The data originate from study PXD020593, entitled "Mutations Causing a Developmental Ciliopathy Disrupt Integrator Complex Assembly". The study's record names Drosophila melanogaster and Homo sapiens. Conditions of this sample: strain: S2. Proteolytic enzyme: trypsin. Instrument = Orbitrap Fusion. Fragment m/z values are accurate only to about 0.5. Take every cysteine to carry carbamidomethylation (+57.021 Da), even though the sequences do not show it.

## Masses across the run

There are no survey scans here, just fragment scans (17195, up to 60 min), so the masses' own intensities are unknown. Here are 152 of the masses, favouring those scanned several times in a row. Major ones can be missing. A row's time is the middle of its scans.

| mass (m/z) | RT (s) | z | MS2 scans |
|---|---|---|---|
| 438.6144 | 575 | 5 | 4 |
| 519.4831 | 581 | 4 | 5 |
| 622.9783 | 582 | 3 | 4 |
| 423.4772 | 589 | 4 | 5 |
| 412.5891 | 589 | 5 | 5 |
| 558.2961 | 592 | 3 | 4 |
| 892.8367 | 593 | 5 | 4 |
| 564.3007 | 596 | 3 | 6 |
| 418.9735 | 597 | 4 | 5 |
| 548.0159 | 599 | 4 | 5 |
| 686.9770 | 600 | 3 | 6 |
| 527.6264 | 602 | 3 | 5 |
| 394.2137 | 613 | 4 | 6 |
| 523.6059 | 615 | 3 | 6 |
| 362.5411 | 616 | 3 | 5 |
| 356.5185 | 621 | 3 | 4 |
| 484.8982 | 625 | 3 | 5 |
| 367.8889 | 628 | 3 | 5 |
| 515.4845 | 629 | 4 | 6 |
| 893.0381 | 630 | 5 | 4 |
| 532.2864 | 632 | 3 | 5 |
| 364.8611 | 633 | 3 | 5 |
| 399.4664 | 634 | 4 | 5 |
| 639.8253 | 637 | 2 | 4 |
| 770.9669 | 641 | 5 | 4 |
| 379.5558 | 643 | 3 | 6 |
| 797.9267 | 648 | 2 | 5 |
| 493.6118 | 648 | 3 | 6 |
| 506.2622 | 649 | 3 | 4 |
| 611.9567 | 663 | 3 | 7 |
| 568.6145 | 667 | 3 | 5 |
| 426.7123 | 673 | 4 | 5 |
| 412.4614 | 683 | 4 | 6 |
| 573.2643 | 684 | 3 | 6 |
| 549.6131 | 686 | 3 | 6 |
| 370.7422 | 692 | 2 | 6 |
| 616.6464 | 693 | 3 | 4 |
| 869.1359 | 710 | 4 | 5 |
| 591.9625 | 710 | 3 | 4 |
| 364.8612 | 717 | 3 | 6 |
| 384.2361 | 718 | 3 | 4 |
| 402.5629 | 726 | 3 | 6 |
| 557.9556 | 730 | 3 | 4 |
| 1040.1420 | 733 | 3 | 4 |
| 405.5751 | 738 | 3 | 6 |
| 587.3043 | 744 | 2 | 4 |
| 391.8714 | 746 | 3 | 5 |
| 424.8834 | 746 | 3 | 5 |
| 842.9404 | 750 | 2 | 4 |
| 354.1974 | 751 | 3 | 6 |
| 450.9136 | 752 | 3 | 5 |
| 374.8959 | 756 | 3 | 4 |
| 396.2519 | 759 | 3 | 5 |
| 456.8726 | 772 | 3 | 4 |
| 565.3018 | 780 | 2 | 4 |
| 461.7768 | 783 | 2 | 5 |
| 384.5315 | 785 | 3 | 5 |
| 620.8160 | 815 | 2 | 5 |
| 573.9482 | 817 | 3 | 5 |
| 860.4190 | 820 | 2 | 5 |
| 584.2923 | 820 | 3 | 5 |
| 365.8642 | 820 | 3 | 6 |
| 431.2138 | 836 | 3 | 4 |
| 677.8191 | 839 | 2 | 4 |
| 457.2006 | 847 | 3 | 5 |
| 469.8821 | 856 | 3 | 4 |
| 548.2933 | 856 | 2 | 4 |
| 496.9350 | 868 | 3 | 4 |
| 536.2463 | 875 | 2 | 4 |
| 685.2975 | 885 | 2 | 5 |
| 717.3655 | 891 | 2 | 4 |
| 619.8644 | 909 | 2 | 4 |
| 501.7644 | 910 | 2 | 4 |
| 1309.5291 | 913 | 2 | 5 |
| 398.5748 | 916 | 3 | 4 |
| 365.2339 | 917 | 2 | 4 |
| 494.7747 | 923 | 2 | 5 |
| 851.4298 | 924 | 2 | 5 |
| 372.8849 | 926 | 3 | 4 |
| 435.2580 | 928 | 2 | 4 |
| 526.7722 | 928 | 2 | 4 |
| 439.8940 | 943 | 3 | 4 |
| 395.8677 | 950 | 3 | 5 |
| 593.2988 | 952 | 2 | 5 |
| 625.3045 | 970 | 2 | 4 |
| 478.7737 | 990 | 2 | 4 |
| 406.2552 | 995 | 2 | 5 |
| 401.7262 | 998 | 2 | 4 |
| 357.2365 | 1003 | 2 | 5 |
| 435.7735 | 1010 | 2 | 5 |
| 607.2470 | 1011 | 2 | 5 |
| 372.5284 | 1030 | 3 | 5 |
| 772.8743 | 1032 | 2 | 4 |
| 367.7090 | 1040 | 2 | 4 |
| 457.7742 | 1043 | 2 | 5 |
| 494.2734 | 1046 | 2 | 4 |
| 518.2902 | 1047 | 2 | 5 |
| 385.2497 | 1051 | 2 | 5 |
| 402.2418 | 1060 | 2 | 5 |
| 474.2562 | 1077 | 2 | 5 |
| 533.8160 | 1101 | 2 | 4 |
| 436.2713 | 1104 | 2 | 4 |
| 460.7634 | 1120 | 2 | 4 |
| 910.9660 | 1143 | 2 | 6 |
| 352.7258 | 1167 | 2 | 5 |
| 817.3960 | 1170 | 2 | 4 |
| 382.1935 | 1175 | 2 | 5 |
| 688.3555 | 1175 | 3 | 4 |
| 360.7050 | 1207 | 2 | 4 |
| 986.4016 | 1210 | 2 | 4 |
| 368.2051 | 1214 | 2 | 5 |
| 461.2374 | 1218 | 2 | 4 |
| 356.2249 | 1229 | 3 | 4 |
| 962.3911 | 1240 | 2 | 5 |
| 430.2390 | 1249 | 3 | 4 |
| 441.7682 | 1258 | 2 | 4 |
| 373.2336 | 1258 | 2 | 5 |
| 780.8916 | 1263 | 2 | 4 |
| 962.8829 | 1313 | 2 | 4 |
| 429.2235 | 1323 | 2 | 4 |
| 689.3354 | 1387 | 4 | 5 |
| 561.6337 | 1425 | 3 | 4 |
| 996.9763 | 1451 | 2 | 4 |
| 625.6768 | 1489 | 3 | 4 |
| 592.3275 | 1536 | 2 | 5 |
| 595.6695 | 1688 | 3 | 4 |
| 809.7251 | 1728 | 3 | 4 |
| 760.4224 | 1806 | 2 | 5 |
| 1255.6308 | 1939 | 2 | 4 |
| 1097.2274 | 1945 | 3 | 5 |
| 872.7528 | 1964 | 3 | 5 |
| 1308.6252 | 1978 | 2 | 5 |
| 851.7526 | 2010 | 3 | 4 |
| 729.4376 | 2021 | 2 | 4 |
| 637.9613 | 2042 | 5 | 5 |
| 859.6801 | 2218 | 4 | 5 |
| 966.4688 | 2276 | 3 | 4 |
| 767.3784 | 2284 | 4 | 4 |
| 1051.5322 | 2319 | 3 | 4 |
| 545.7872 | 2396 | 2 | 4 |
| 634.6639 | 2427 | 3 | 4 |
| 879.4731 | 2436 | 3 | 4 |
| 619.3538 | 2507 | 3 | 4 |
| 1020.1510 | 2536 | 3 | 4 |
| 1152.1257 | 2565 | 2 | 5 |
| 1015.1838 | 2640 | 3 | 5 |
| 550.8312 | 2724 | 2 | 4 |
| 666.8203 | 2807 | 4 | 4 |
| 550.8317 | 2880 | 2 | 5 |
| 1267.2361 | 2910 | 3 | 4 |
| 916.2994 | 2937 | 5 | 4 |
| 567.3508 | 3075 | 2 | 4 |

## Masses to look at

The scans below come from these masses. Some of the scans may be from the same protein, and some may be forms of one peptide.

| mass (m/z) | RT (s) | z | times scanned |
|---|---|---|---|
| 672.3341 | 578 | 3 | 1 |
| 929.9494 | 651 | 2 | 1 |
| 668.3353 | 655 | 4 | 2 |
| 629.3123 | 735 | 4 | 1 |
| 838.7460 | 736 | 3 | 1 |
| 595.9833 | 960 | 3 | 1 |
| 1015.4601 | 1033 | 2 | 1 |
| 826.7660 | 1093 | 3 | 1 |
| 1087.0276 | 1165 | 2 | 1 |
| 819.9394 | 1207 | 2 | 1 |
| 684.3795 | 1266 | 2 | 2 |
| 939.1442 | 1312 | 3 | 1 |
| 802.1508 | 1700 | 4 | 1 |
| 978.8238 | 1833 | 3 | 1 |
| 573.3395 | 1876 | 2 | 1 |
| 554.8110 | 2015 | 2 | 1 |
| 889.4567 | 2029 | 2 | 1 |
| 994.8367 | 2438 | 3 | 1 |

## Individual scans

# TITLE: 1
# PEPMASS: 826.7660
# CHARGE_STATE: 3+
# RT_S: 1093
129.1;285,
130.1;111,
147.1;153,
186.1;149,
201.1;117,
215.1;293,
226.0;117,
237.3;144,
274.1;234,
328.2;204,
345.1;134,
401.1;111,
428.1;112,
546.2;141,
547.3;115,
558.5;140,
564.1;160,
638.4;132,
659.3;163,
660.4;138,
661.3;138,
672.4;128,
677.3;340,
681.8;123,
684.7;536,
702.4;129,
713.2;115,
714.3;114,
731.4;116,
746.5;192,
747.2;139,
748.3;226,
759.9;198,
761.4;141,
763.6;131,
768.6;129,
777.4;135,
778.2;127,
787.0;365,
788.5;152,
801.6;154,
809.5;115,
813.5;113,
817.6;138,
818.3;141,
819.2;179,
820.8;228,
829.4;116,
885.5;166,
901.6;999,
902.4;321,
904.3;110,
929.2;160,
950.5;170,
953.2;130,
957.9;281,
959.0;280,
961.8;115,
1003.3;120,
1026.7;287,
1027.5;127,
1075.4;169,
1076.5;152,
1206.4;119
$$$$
Explained peaks:
y15++	901.6
y17+++	684.7
b6+	677.3
b2+	215.1
y17++	1026.7
y1-H2O+	129.1
y16++	957.9
parent-H2O+++	820.8
b3+	328.2
a7+	746.5
b8-H2O+	885.5
b6-H2O+	659.3
y1+	147.1
y13++	788.5
Top hit: TLIVHLPESEDVDDDRKQQIK
Certainty: 0.90

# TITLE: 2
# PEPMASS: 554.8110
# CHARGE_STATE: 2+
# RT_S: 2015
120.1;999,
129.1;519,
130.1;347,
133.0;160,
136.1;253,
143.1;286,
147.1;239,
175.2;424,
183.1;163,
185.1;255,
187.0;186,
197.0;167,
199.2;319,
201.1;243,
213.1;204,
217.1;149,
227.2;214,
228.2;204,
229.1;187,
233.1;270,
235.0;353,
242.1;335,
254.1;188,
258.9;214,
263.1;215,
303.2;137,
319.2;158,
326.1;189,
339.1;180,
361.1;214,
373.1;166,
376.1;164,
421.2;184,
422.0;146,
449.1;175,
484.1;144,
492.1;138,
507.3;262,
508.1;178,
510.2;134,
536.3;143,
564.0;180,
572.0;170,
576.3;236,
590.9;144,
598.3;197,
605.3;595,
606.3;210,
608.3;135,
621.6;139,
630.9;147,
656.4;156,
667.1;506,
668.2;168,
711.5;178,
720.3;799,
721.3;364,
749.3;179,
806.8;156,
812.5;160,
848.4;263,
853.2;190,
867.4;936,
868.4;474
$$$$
Explained peaks:
Imm-F	120.1
y7+	867.4
y6+	720.3
y5+	605.3
b2+	129.1
y7+ isotope	868.4
y1+	175.2
y6+ isotope	721.3
b3+	242.1
a4+	361.1
y5+ isotope	606.3
y3+	421.2
y5++	303.2
Top hit: AGLFDALFVR
Certainty: 0.85

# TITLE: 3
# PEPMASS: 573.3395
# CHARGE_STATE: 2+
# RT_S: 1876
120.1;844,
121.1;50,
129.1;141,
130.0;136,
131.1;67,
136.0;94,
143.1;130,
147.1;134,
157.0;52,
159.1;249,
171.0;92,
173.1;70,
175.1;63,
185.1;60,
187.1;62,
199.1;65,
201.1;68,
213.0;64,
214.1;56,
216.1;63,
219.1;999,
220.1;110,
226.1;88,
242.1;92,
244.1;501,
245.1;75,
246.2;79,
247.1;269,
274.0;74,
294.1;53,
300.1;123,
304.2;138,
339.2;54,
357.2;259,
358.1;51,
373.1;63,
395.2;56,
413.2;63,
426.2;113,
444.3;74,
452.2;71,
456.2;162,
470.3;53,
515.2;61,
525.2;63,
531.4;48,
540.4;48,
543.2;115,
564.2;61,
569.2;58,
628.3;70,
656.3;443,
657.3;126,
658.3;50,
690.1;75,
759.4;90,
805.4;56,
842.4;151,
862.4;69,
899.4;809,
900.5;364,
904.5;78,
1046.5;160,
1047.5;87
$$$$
Explained peaks:
a2+	219.1
Imm-F	120.1
y8+	899.4
y2+	244.1
y6+	656.3
y8+ isotope	900.5
b2+	247.1
y3+	357.2
Imm-W	159.1
y4+	456.2
y9+	1046.5
y7+	842.4
y1-H2O+	129.1
b3+	304.2
y1+	147.1
y6+ isotope	657.3
y2-H2O+	226.1
y9+ isotope	1047.5
b6+	690.1
parent-H2O++	564.2
y5+	569.2
y3-H2O+	339.2
y3+ isotope	358.1
Top hit: VFGWSIVLPK
Certainty: 0.99

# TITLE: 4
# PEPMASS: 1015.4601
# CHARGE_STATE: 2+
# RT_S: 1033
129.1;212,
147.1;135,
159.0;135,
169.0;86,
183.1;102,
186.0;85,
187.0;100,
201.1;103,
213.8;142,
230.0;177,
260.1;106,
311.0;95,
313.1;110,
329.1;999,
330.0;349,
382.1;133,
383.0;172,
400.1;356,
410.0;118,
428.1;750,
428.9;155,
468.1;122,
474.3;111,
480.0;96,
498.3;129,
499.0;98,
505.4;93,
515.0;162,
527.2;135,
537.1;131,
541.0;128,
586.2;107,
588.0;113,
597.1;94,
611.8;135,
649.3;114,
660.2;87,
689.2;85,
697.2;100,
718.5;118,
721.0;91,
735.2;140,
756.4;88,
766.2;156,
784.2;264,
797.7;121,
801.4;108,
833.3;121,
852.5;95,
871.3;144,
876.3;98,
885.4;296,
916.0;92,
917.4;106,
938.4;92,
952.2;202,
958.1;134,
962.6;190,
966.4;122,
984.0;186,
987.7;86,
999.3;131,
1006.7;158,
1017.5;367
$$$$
Explained peaks:
b3+	329.1
b4+	428.1
a4+	400.1
y7+	885.4
y6+	784.2
y1-H2O+	129.1
b4+ isotope	428.9
b5+	527.2
y1+	147.1
a6+	586.2
y2+	260.1
a2+	187.0
y5+	697.2
Top hit: VDNVVSSSNNETSCNYIK
Certainty: 0.99

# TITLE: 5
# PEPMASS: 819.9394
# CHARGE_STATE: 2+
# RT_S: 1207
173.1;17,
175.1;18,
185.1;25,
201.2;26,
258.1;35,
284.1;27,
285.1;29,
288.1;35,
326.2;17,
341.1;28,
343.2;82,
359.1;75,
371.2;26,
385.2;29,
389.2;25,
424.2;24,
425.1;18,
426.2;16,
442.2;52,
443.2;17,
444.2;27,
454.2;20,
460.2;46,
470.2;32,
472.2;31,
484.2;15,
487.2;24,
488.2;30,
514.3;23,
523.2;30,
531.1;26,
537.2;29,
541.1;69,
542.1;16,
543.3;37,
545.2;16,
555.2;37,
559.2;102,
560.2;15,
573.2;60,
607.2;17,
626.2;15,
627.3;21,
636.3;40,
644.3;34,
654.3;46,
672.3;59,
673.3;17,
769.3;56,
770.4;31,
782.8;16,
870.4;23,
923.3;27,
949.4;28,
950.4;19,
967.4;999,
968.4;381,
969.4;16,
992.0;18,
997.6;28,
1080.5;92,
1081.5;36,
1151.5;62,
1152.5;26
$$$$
Explained peaks:
y9+	967.4
y9+ isotope	968.4
b6+	559.2
y10+	1080.5
y3+	343.2
b4+	359.1
b6-H2O+	541.1
y11+	1151.5
y4+	442.2
a5+	460.2
y5+	543.3
y10+ isotope	1081.5
a7+	644.3
b5-H2O+	470.2
b5+	488.2
b4-H2O+	341.1
b3-H2O+	284.1
y11+ isotope	1152.5
b2+	201.2
a6+	531.1
y4-H2O+	424.2
y4+ isotope	443.2
a2+	173.1
b6-H2O+ isotope	542.1
b6+ isotope	560.2
Top hit: VTTGEAIPTPETVPAR
Certainty: 0.99

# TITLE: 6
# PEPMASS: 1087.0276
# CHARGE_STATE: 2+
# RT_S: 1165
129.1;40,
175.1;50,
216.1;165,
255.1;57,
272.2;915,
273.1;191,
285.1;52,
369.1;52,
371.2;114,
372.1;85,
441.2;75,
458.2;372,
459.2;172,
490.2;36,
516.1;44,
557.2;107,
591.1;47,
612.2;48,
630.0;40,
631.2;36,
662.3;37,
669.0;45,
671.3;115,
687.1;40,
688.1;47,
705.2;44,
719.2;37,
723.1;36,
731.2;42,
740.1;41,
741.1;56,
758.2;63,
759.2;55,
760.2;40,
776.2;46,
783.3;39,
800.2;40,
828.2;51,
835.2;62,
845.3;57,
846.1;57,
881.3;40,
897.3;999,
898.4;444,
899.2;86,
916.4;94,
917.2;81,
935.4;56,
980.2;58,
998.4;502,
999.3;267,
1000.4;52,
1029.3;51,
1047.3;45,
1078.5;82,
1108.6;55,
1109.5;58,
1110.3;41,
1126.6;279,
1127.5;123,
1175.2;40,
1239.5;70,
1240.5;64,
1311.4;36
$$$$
Explained peaks:
y8+	897.3
y2+	272.2
y9+	998.4
y8+ isotope	898.4
y4+	458.2
y10+	1126.6
y9+ isotope	999.3
b2+	216.1
y10+ isotope	1127.5
y6+	671.3
y3+	371.2
y5+	557.2
b12-H2O+	916.4
y4-NH3+	441.2
y11+	1239.5
y11+ isotope	1240.5
b10-H2O+	758.2
y10-NH3+	1109.5
y2-NH3+	255.1
b11-H2O+	845.3
b3-H2O+	285.1
b13-H2O+	1029.3
y1+	175.1
b7+	591.1
b9-NH3+	688.1
b10+	776.2
b13+	1047.3
b6-H2O+	516.1
b9+	705.2
y10-NH3+ isotope	1110.3
b9-H2O+	687.1
y7-NH3+	783.3
Top hit: NTSSSGGGGASALQTPENVSVPR
Certainty: 0.99

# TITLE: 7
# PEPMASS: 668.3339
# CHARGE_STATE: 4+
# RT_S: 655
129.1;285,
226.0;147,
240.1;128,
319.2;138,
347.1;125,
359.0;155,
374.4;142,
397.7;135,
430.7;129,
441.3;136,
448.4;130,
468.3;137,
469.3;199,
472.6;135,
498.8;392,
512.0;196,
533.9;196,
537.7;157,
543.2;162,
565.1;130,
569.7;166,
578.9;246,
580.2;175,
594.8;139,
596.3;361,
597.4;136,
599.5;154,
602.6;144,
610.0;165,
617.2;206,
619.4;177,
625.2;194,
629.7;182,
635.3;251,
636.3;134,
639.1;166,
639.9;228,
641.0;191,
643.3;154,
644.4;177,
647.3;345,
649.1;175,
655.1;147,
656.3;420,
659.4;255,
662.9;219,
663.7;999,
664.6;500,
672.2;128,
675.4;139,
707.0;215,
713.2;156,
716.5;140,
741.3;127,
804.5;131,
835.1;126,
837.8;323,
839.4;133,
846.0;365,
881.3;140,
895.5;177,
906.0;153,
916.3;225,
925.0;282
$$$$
Explained peaks:
y6+	656.3
b9++	498.8
b5+	596.3
y17++	837.8
y18++ or y8-NH3+	895.5
y5+	543.2
b6-H2O+	675.4
y3+	319.2
b4+	468.3
b8++	441.3
b5+ isotope	597.4
Top hit: RVVLKPTSN[Deamidated]GSSSSGGDQQQLSHSGR
Certainty: 0.40

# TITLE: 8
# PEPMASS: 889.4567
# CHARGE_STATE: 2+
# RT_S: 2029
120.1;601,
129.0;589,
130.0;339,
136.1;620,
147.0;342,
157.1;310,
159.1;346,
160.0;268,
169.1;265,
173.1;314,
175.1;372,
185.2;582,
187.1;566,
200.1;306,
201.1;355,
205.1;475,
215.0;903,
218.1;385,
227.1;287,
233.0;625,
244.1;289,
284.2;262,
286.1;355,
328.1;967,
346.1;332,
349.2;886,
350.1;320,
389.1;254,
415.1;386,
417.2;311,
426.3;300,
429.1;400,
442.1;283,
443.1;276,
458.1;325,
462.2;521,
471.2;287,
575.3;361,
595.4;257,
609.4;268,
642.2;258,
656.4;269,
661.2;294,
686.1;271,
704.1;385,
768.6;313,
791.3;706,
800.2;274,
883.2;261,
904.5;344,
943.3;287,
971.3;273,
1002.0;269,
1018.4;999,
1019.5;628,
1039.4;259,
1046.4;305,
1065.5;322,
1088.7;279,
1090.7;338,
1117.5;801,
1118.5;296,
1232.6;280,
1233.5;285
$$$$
Explained peaks:
y9+	1018.4
b3-H2O+	328.1
b2-H2O+	215.0
y3+	349.2
y10+	1117.5
y7+	791.3
y9+ isotope	1019.5
b2+	233.0
y1-H2O+	129.0
y4+	462.2
a2+	205.1
y2+	218.1
y5+	575.3
y8+	904.5
y1+	147.0
b3+	346.1
b4+	417.2
y2-H2O+	200.1
y10+ isotope	1118.5
b6+	661.2
y11+	1232.6
a4+	389.1
Top hit: MTLAEDVNLSELIMAK
Certainty: 0.99

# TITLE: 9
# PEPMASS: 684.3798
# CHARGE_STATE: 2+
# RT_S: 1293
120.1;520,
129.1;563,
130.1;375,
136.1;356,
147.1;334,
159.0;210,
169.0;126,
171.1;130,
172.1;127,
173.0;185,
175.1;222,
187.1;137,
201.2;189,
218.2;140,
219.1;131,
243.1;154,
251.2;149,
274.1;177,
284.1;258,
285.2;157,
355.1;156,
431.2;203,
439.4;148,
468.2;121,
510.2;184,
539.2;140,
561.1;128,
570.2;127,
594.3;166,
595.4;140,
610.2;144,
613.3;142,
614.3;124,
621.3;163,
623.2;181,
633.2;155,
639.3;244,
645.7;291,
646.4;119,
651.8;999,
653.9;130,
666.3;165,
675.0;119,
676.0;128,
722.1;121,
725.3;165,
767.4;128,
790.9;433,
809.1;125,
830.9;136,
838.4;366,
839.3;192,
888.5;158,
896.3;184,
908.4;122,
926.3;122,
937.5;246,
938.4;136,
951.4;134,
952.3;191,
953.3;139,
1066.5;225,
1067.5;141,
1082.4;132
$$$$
Explained peaks:
y1-H2O+	129.1
y8+	838.4
y1+	147.1
b3-H2O+	284.1
y9+	937.5
y10+	1066.5
b4+	431.2
y8+ isotope	839.3
a3+	274.1
y7+	725.3
y2-NH3+	243.1
y6+	610.2
y10+ isotope	1067.5
y5+	539.2
y9+ isotope	938.4
b2-H2O+	171.1
y4+	468.2
Top hit: TSIEVIDAAAHLK
Certainty: 0.99

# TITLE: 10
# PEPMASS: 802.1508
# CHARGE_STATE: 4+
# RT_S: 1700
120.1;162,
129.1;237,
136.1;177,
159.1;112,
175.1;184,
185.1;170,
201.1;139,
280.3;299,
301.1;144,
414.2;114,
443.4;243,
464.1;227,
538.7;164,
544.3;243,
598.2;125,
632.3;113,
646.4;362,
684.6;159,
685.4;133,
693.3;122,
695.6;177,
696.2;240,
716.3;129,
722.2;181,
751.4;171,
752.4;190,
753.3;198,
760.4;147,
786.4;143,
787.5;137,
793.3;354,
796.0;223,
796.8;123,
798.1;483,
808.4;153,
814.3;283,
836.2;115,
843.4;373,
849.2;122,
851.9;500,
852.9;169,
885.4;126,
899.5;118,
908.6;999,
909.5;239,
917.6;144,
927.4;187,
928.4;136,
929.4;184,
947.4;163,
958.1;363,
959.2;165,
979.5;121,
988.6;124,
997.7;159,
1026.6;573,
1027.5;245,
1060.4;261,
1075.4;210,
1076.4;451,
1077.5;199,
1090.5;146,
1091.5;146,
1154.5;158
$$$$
Explained peaks:
y16++	908.6
y18++ or b9+	1026.6
y15++	851.9
y17++	958.1
b11++	646.4
y4++	280.3
b7+	814.3
b19++	1060.4
y7++	443.4
y9++	544.3
a1+	129.1
b8++	464.1
b14++	796.0
y6-H2O+	753.3
b8+	927.4
b17-H2O++	929.4
y1+	175.1
b10+	1154.5
y14++	808.4
y19++	1090.5
y24+++	917.6
b8+ isotope	928.4
y12++	716.3
y7+	885.4
y16-H2O++ or a8+	899.5
Top hit: RPSDTQELVQHVLSLATQDSDNPDLRDR
Certainty: 0.99

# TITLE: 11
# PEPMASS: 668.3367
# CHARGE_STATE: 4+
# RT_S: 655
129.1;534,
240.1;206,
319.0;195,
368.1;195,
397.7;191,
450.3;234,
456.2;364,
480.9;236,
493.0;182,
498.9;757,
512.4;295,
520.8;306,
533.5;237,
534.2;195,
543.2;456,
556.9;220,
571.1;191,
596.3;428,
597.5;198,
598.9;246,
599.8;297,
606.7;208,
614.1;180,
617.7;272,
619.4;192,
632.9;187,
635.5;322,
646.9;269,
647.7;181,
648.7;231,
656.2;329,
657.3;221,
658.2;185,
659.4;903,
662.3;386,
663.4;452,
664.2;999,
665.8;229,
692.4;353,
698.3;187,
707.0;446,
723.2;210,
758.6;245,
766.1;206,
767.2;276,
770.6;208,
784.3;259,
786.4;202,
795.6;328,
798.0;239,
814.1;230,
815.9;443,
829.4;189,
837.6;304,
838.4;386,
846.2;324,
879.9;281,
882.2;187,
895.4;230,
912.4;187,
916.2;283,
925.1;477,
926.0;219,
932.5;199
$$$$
Explained peaks:
b9++	498.9
a1+	129.1
y5+	543.2
b17++	815.9
b5+	596.3
y17++	838.4
y4+	456.2
y21+++ or b14-H2O++	692.4
y6+	656.2
y9++	520.8
b18++	879.9
y7+	784.3
b16++	758.6
b4-H2O+	450.3
y18++ or y8-NH3+	895.4
y11++	606.7
y3+	319.0
b7++	397.7
y8+	912.4
Top hit: RVVLKPTSN[Deamidated]GSSSSGGDQQQLSHSGR
Certainty: 0.90

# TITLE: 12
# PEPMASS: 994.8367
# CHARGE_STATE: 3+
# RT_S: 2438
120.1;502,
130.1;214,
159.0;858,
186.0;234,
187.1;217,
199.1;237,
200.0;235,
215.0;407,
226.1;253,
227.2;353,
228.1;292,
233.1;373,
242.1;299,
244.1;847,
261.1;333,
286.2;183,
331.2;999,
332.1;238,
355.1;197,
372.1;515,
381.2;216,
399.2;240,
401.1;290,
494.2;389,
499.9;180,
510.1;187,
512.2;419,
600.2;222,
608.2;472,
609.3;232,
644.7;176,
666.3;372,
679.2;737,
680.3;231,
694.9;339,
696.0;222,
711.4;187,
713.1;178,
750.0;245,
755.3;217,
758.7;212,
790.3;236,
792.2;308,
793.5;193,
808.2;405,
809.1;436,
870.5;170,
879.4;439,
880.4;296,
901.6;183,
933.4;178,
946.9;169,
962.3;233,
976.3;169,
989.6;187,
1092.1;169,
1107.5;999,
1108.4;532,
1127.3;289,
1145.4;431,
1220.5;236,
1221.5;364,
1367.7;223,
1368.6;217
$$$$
Explained peaks:
y3+	331.2
y10+	1107.5
Imm-W	159.0
y2+	244.1
y6+	679.2
y10+ isotope	1108.4
Imm-F	120.1
y5+	608.2
y8+	879.4
b10+	1145.4
b5+	512.2
b14++	808.2
y4+	494.2
b2+	227.2
b12++	694.9
y7+	792.2
y8+ isotope	880.4
y2-H2O+	226.1
b13-H2O++	750.0
b4+	399.2
a2+	199.1
y11+	1220.5
y6+ isotope	680.3
y12+	1367.7
b7+	755.3
y12+ isotope	1368.6
b4-H2O+	381.2
y1-NH3+	130.1
b13++	758.7
y9-H2O+	976.3
Top hit: LLTALNECTEWGQVFILDSLANYSPK
Certainty: 0.99

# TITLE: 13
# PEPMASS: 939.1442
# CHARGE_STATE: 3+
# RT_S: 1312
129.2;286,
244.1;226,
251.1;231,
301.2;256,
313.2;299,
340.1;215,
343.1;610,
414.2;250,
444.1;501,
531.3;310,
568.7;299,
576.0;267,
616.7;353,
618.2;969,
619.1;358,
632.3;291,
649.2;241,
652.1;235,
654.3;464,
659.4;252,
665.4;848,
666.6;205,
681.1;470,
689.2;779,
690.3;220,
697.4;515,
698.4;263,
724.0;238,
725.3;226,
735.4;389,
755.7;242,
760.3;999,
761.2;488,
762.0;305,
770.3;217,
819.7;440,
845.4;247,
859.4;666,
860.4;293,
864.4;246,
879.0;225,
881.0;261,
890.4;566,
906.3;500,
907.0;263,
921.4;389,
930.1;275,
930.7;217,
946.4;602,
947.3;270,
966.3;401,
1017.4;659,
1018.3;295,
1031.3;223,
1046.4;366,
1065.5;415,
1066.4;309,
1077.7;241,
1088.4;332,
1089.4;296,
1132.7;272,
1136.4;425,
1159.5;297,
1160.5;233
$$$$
Explained peaks:
y8+	760.3
y6+	618.2
y7+	689.2
y9+	859.4
y11+	1017.4
y3+	343.1
y10+	946.4
y4+	444.1
y8+ isotope	761.2
b11+	1136.4
b10+	1065.5
b9+	966.3
y6+ isotope	619.1
y12+	1088.4
y5+	531.3
b10+ isotope	1066.4
b3+	313.2
b11++	568.7
y13+	1159.5
y11+ isotope	1018.3
y9+ isotope	860.4
y10+ isotope	947.3
y15++	659.4
b18++	864.4
b6+	652.1
y13+ isotope	1160.5
a7+	725.3
y7+ isotope	690.3
Top hit: LAQPNQTNVVASTSSSAAAASVAASSTPAR
Certainty: 0.99

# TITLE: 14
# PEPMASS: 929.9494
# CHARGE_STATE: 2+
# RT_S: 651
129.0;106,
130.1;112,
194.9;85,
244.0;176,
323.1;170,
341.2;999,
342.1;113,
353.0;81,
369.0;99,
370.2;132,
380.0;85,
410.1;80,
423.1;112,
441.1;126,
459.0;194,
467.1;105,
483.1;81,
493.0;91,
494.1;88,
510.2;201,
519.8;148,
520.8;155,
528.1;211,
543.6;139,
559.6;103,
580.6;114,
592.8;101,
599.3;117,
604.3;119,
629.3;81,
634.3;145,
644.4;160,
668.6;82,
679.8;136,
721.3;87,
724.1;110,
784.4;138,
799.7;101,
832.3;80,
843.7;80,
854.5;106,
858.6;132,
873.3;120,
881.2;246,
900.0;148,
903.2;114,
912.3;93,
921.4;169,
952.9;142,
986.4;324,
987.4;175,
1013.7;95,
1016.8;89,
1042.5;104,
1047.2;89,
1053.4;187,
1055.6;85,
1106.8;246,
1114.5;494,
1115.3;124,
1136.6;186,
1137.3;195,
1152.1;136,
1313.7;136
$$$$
Explained peaks:
y3+	341.2
y14+	1114.5
y12+	986.4
b7-H2O+	528.1
b6+	459.0
y2+	244.0
y3-H2O+	323.1
b10-H2O+	784.4
b6-H2O+	441.1
y14+ isotope	1115.3
b11+	873.3
b8-H2O+	599.3
b2+	129.0
y5+	483.1
Top hit: GAASTASAQGAGGSASSGAAPPK
Certainty: 0.90

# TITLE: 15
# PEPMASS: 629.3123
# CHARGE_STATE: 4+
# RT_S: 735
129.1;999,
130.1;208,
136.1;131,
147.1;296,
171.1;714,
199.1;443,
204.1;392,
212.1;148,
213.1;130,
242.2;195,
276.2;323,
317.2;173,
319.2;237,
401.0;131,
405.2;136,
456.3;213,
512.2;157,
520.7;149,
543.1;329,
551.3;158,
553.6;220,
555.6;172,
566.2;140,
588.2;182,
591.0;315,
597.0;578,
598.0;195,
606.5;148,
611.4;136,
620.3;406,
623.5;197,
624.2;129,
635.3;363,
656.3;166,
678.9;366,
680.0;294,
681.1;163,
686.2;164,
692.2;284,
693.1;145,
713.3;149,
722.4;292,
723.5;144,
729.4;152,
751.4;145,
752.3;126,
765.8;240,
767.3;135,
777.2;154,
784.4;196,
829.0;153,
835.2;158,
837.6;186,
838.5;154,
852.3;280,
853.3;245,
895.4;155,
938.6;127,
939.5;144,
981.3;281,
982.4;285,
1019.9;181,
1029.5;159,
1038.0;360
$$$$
Compared with scan 11, the neutral mass is about 156.10 Da lighter. The peaks in common include that scan's y3+, y4+, y5+, y6+ and y7+.
Explained peaks:
a2+	171.1
b2+	199.1
b6-H2O+ or y19-H2O+++	620.3
y13++	678.9
y12++	635.3
y21++	1038.0
y5+	543.1
y14++	722.4
y15++	765.8
y3+	319.2
y4+	456.3
b13++	623.5
y7+	784.4
y6+	656.3
y18++ or y8-NH3+	895.4
Top hit: VVLKPTSN[Deamidated]GSSSSGGDQQQLSHSGR
Certainty: 0.85
Next best: VVLKPTSNGSSSSGGDQQQLSHSGR with an M+1 precursor (0.05)
Either deamidation, or the instrument picked a heavier isotope.

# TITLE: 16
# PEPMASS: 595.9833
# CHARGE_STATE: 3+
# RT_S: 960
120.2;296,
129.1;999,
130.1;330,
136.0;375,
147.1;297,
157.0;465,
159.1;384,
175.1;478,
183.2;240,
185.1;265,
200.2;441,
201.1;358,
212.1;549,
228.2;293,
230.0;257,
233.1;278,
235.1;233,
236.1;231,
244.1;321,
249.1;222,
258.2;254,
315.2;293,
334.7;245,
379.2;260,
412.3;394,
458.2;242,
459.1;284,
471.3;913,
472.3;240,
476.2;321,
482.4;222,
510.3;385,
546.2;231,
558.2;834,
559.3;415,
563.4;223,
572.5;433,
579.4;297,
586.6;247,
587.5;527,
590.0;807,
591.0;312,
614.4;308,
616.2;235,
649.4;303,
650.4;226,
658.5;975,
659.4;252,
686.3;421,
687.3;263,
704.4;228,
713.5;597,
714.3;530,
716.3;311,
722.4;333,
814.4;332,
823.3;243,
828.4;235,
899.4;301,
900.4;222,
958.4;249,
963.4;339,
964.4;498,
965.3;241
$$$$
Explained peaks:
y12++ or b12++	658.5
y5+ or b5+	471.3
y6+	558.2
b3-H2O+	212.1
y1+	175.1
y16+++	572.5
y7+	686.3
y6+ isotope	559.3
y8++	412.3
b2+	159.1
y13++	722.4
y15++	814.4
a4+	315.2
b3+	230.0
y8+	823.3
b7-NH3+	704.4
b9++	482.4
Top hit: ASAIQHILEHQSPAAGR
Certainty: 0.99

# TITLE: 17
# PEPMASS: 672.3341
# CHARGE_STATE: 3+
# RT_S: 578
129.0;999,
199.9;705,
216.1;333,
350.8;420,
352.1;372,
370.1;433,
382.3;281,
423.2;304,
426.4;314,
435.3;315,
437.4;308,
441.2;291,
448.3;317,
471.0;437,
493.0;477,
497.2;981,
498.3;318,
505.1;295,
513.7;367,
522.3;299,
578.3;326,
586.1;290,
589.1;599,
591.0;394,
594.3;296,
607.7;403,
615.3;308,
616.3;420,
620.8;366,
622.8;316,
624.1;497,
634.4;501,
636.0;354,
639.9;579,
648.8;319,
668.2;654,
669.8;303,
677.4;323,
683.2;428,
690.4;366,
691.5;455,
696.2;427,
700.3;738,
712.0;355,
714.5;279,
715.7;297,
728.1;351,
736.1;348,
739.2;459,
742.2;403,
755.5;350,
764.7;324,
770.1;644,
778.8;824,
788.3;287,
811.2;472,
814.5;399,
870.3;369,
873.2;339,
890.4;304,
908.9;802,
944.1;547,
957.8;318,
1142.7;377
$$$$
Relative to scan 14, this peptide measures about 156.10 Da heavier. Shared peaks include that scan's b2+ and b11+. Shifted by that mass: scan 14's y3+ to 497.2 (y4+ here).
Explained peaks:
b2+	129.0
y4+	497.2
y18++	778.8
y21++	908.9
y16++	700.3
b3+	199.9
y22++	944.1
y7+	696.2
y14++ or b16-H2O++	607.7
y19++	814.5
y9+	870.3
y15++	636.0
b11+	873.2
y4+ isotope	498.3
b19-H2O++ or b19-NH3++	715.7
b6-H2O+	441.2
y3-H2O+	382.3
Top hit: GAASTASAQGAGGSASSGAAPPKR
Certainty: 0.99

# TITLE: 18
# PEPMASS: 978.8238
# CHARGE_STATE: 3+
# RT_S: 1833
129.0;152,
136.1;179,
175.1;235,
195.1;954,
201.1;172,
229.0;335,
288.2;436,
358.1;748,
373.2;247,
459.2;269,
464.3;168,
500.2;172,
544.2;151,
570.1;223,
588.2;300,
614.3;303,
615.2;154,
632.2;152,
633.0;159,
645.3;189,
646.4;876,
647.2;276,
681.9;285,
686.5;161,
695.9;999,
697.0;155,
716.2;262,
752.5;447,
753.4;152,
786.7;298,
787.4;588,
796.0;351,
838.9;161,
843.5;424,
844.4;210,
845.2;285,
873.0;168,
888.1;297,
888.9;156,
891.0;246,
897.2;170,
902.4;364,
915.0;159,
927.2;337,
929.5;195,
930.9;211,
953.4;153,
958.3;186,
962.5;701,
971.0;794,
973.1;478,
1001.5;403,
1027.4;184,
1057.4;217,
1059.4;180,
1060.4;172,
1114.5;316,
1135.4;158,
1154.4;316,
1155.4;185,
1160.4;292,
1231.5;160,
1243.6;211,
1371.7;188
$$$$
Compared with scan 10, this peptide measures about 271.12 Da lighter. Recurring here: scan 10's b8+, b8++, b10+, b11++, b14++ and y1+. Shifted by that mass, divided by the ion's charge: scan 10's y7+ to 614.3 (y5+ here), y15++ to 716.2 (y13++ here).
Explained peaks:
b12++	695.9
b11++	646.4
parent-H2O+++	973.1
b13++	752.5
y2+	288.2
b15-H2O++	843.5
b14++	796.0
b8+	927.2
b4++	229.0
b10+	1154.4
y5+	614.3
b16++	888.1
y10+	1160.4
y13++	716.2
y16++	891.0
y1+	175.1
b17-H2O++	929.5
b25-H2O++	1371.7
b10+ isotope	1155.4
y9+	1059.4
y4+	500.2
b8++	464.3
y11+	1231.5
y5+ isotope	615.2
a1+	129.0
Top hit: RPSDTQELVQHVLSLATQDSDNPDLR
Certainty: 0.98

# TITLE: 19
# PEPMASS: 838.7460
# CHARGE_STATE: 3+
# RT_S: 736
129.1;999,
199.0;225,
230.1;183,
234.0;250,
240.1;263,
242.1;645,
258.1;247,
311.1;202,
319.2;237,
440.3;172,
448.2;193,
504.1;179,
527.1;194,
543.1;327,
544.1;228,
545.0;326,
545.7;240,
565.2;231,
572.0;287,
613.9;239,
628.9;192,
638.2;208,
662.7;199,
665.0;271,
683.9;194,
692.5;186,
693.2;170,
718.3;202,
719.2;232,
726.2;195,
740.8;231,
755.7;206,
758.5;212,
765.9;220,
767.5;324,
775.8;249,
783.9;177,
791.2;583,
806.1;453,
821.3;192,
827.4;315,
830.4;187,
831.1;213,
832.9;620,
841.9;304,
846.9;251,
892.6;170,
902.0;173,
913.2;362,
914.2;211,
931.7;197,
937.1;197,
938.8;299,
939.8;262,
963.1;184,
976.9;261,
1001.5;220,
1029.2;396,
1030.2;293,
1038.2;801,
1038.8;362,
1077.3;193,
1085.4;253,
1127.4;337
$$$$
The same neutral mass as scan 15, in a different charge state and at about the same time. The peaks in common include that scan's b2+, y3+, y5+, y15++ and y21++.
Explained peaks:
y21++	1038.2
parent-H2O+++	832.9
y24+++	806.1
y5+	543.1
y19++	938.8
y3+	319.2
b2+	199.0
y15++	765.9
b6+ or y6-H2O+	638.2
y21+++	692.5
b4+	440.3
Top hit: VVLKPTSN[Deamidated]GSSSSGGDQQQLSHSGR
Certainty: 0.60
Next best: VVLKPTSNGSSSSGGDQQ[Deamidated]QLSHSGR (0.05)
Same sequence; the site is what is uncertain.

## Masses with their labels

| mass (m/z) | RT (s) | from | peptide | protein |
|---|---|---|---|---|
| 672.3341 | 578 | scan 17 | GAASTASAQGAGGSASSGAAPPKR | LD29862p (Q4QQB6) |
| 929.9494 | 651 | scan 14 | GAASTASAQGAGGSASSGAAPPK | LD29862p (Q4QQB6) |
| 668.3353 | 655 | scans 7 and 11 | RVVLKPTSN[Deamidated]GSSSSGGDQQQLSHSGR | LD29862p (Q4QQB6) |
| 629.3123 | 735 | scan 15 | VVLKPTSN[Deamidated]GSSSSGGDQQQLSHSGR | LD29862p (Q4QQB6) |
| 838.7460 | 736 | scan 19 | VVLKPTSN[Deamidated]GSSSSGGDQQQLSHSGR (uncertain) | LD29862p (Q4QQB6), if the peptide is right |
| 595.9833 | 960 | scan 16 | ASAIQHILEHQSPAAGR | htk |
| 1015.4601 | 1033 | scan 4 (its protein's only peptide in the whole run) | VDNVVSSSNNETSCNYIK | Lsm12a (rests on one peptide) |
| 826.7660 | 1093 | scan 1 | TLIVHLPESEDVDDDRKQQIK | Rpn13 |
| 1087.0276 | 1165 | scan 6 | NTSSSGGGGASALQTPENVSVPR | Rpn13 |
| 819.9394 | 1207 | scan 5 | VTTGEAIPTPETVPAR | endos |
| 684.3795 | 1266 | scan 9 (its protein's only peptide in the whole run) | TSIEVIDAAAHLK | LD46272p (Q9W3S4) (rests on one peptide) |
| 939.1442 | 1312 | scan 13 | LAQPNQTNVVASTSSSAAAASVAASSTPAR | htk |
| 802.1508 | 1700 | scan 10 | RPSDTQELVQHVLSLATQDSDNPDLRDR | AP-1-2beta |
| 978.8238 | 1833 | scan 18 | RPSDTQELVQHVLSLATQDSDNPDLR | AP-1-2beta |
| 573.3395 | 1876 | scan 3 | VFGWSIVLPK | Wdr37 |
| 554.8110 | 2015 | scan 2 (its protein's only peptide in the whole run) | AGLFDALFVR | Eip75B (rests on one peptide) |
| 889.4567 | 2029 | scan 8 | MTLAEDVNLSELIMAK | Rpt2 |
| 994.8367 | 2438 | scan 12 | LLTALNECTEWGQVFILDSLANYSPK | AP-1-2beta |

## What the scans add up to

- Scans 1 and 6: 2 peptides of Proteasomal ubiquitin receptor ADRM1 homolog (Rpn13, Q7K2G1). These scans cover residues 182-204 and 268-288 of its 389 residues.
- Scans 10, 12 and 18: 3 peptides of AP complex subunit beta (AP-1-2beta, Q24253). These scans cover residues 208-233 and 496-523 of its 921 residues.
- Scans 11, 14, 15 and 17: 4 peptides of LD29862p (Q4QQB6). These scans cover residues 785-808 and 1105-1130 of its 1203 residues. Scans 7 and 19 may belong here too.
- Scans 13 and 16: 2 peptides of Hat-trick, isoform D (htk, Q9VWP5). These scans cover residues 430-459 and 1438-1454 of its 2486 residues.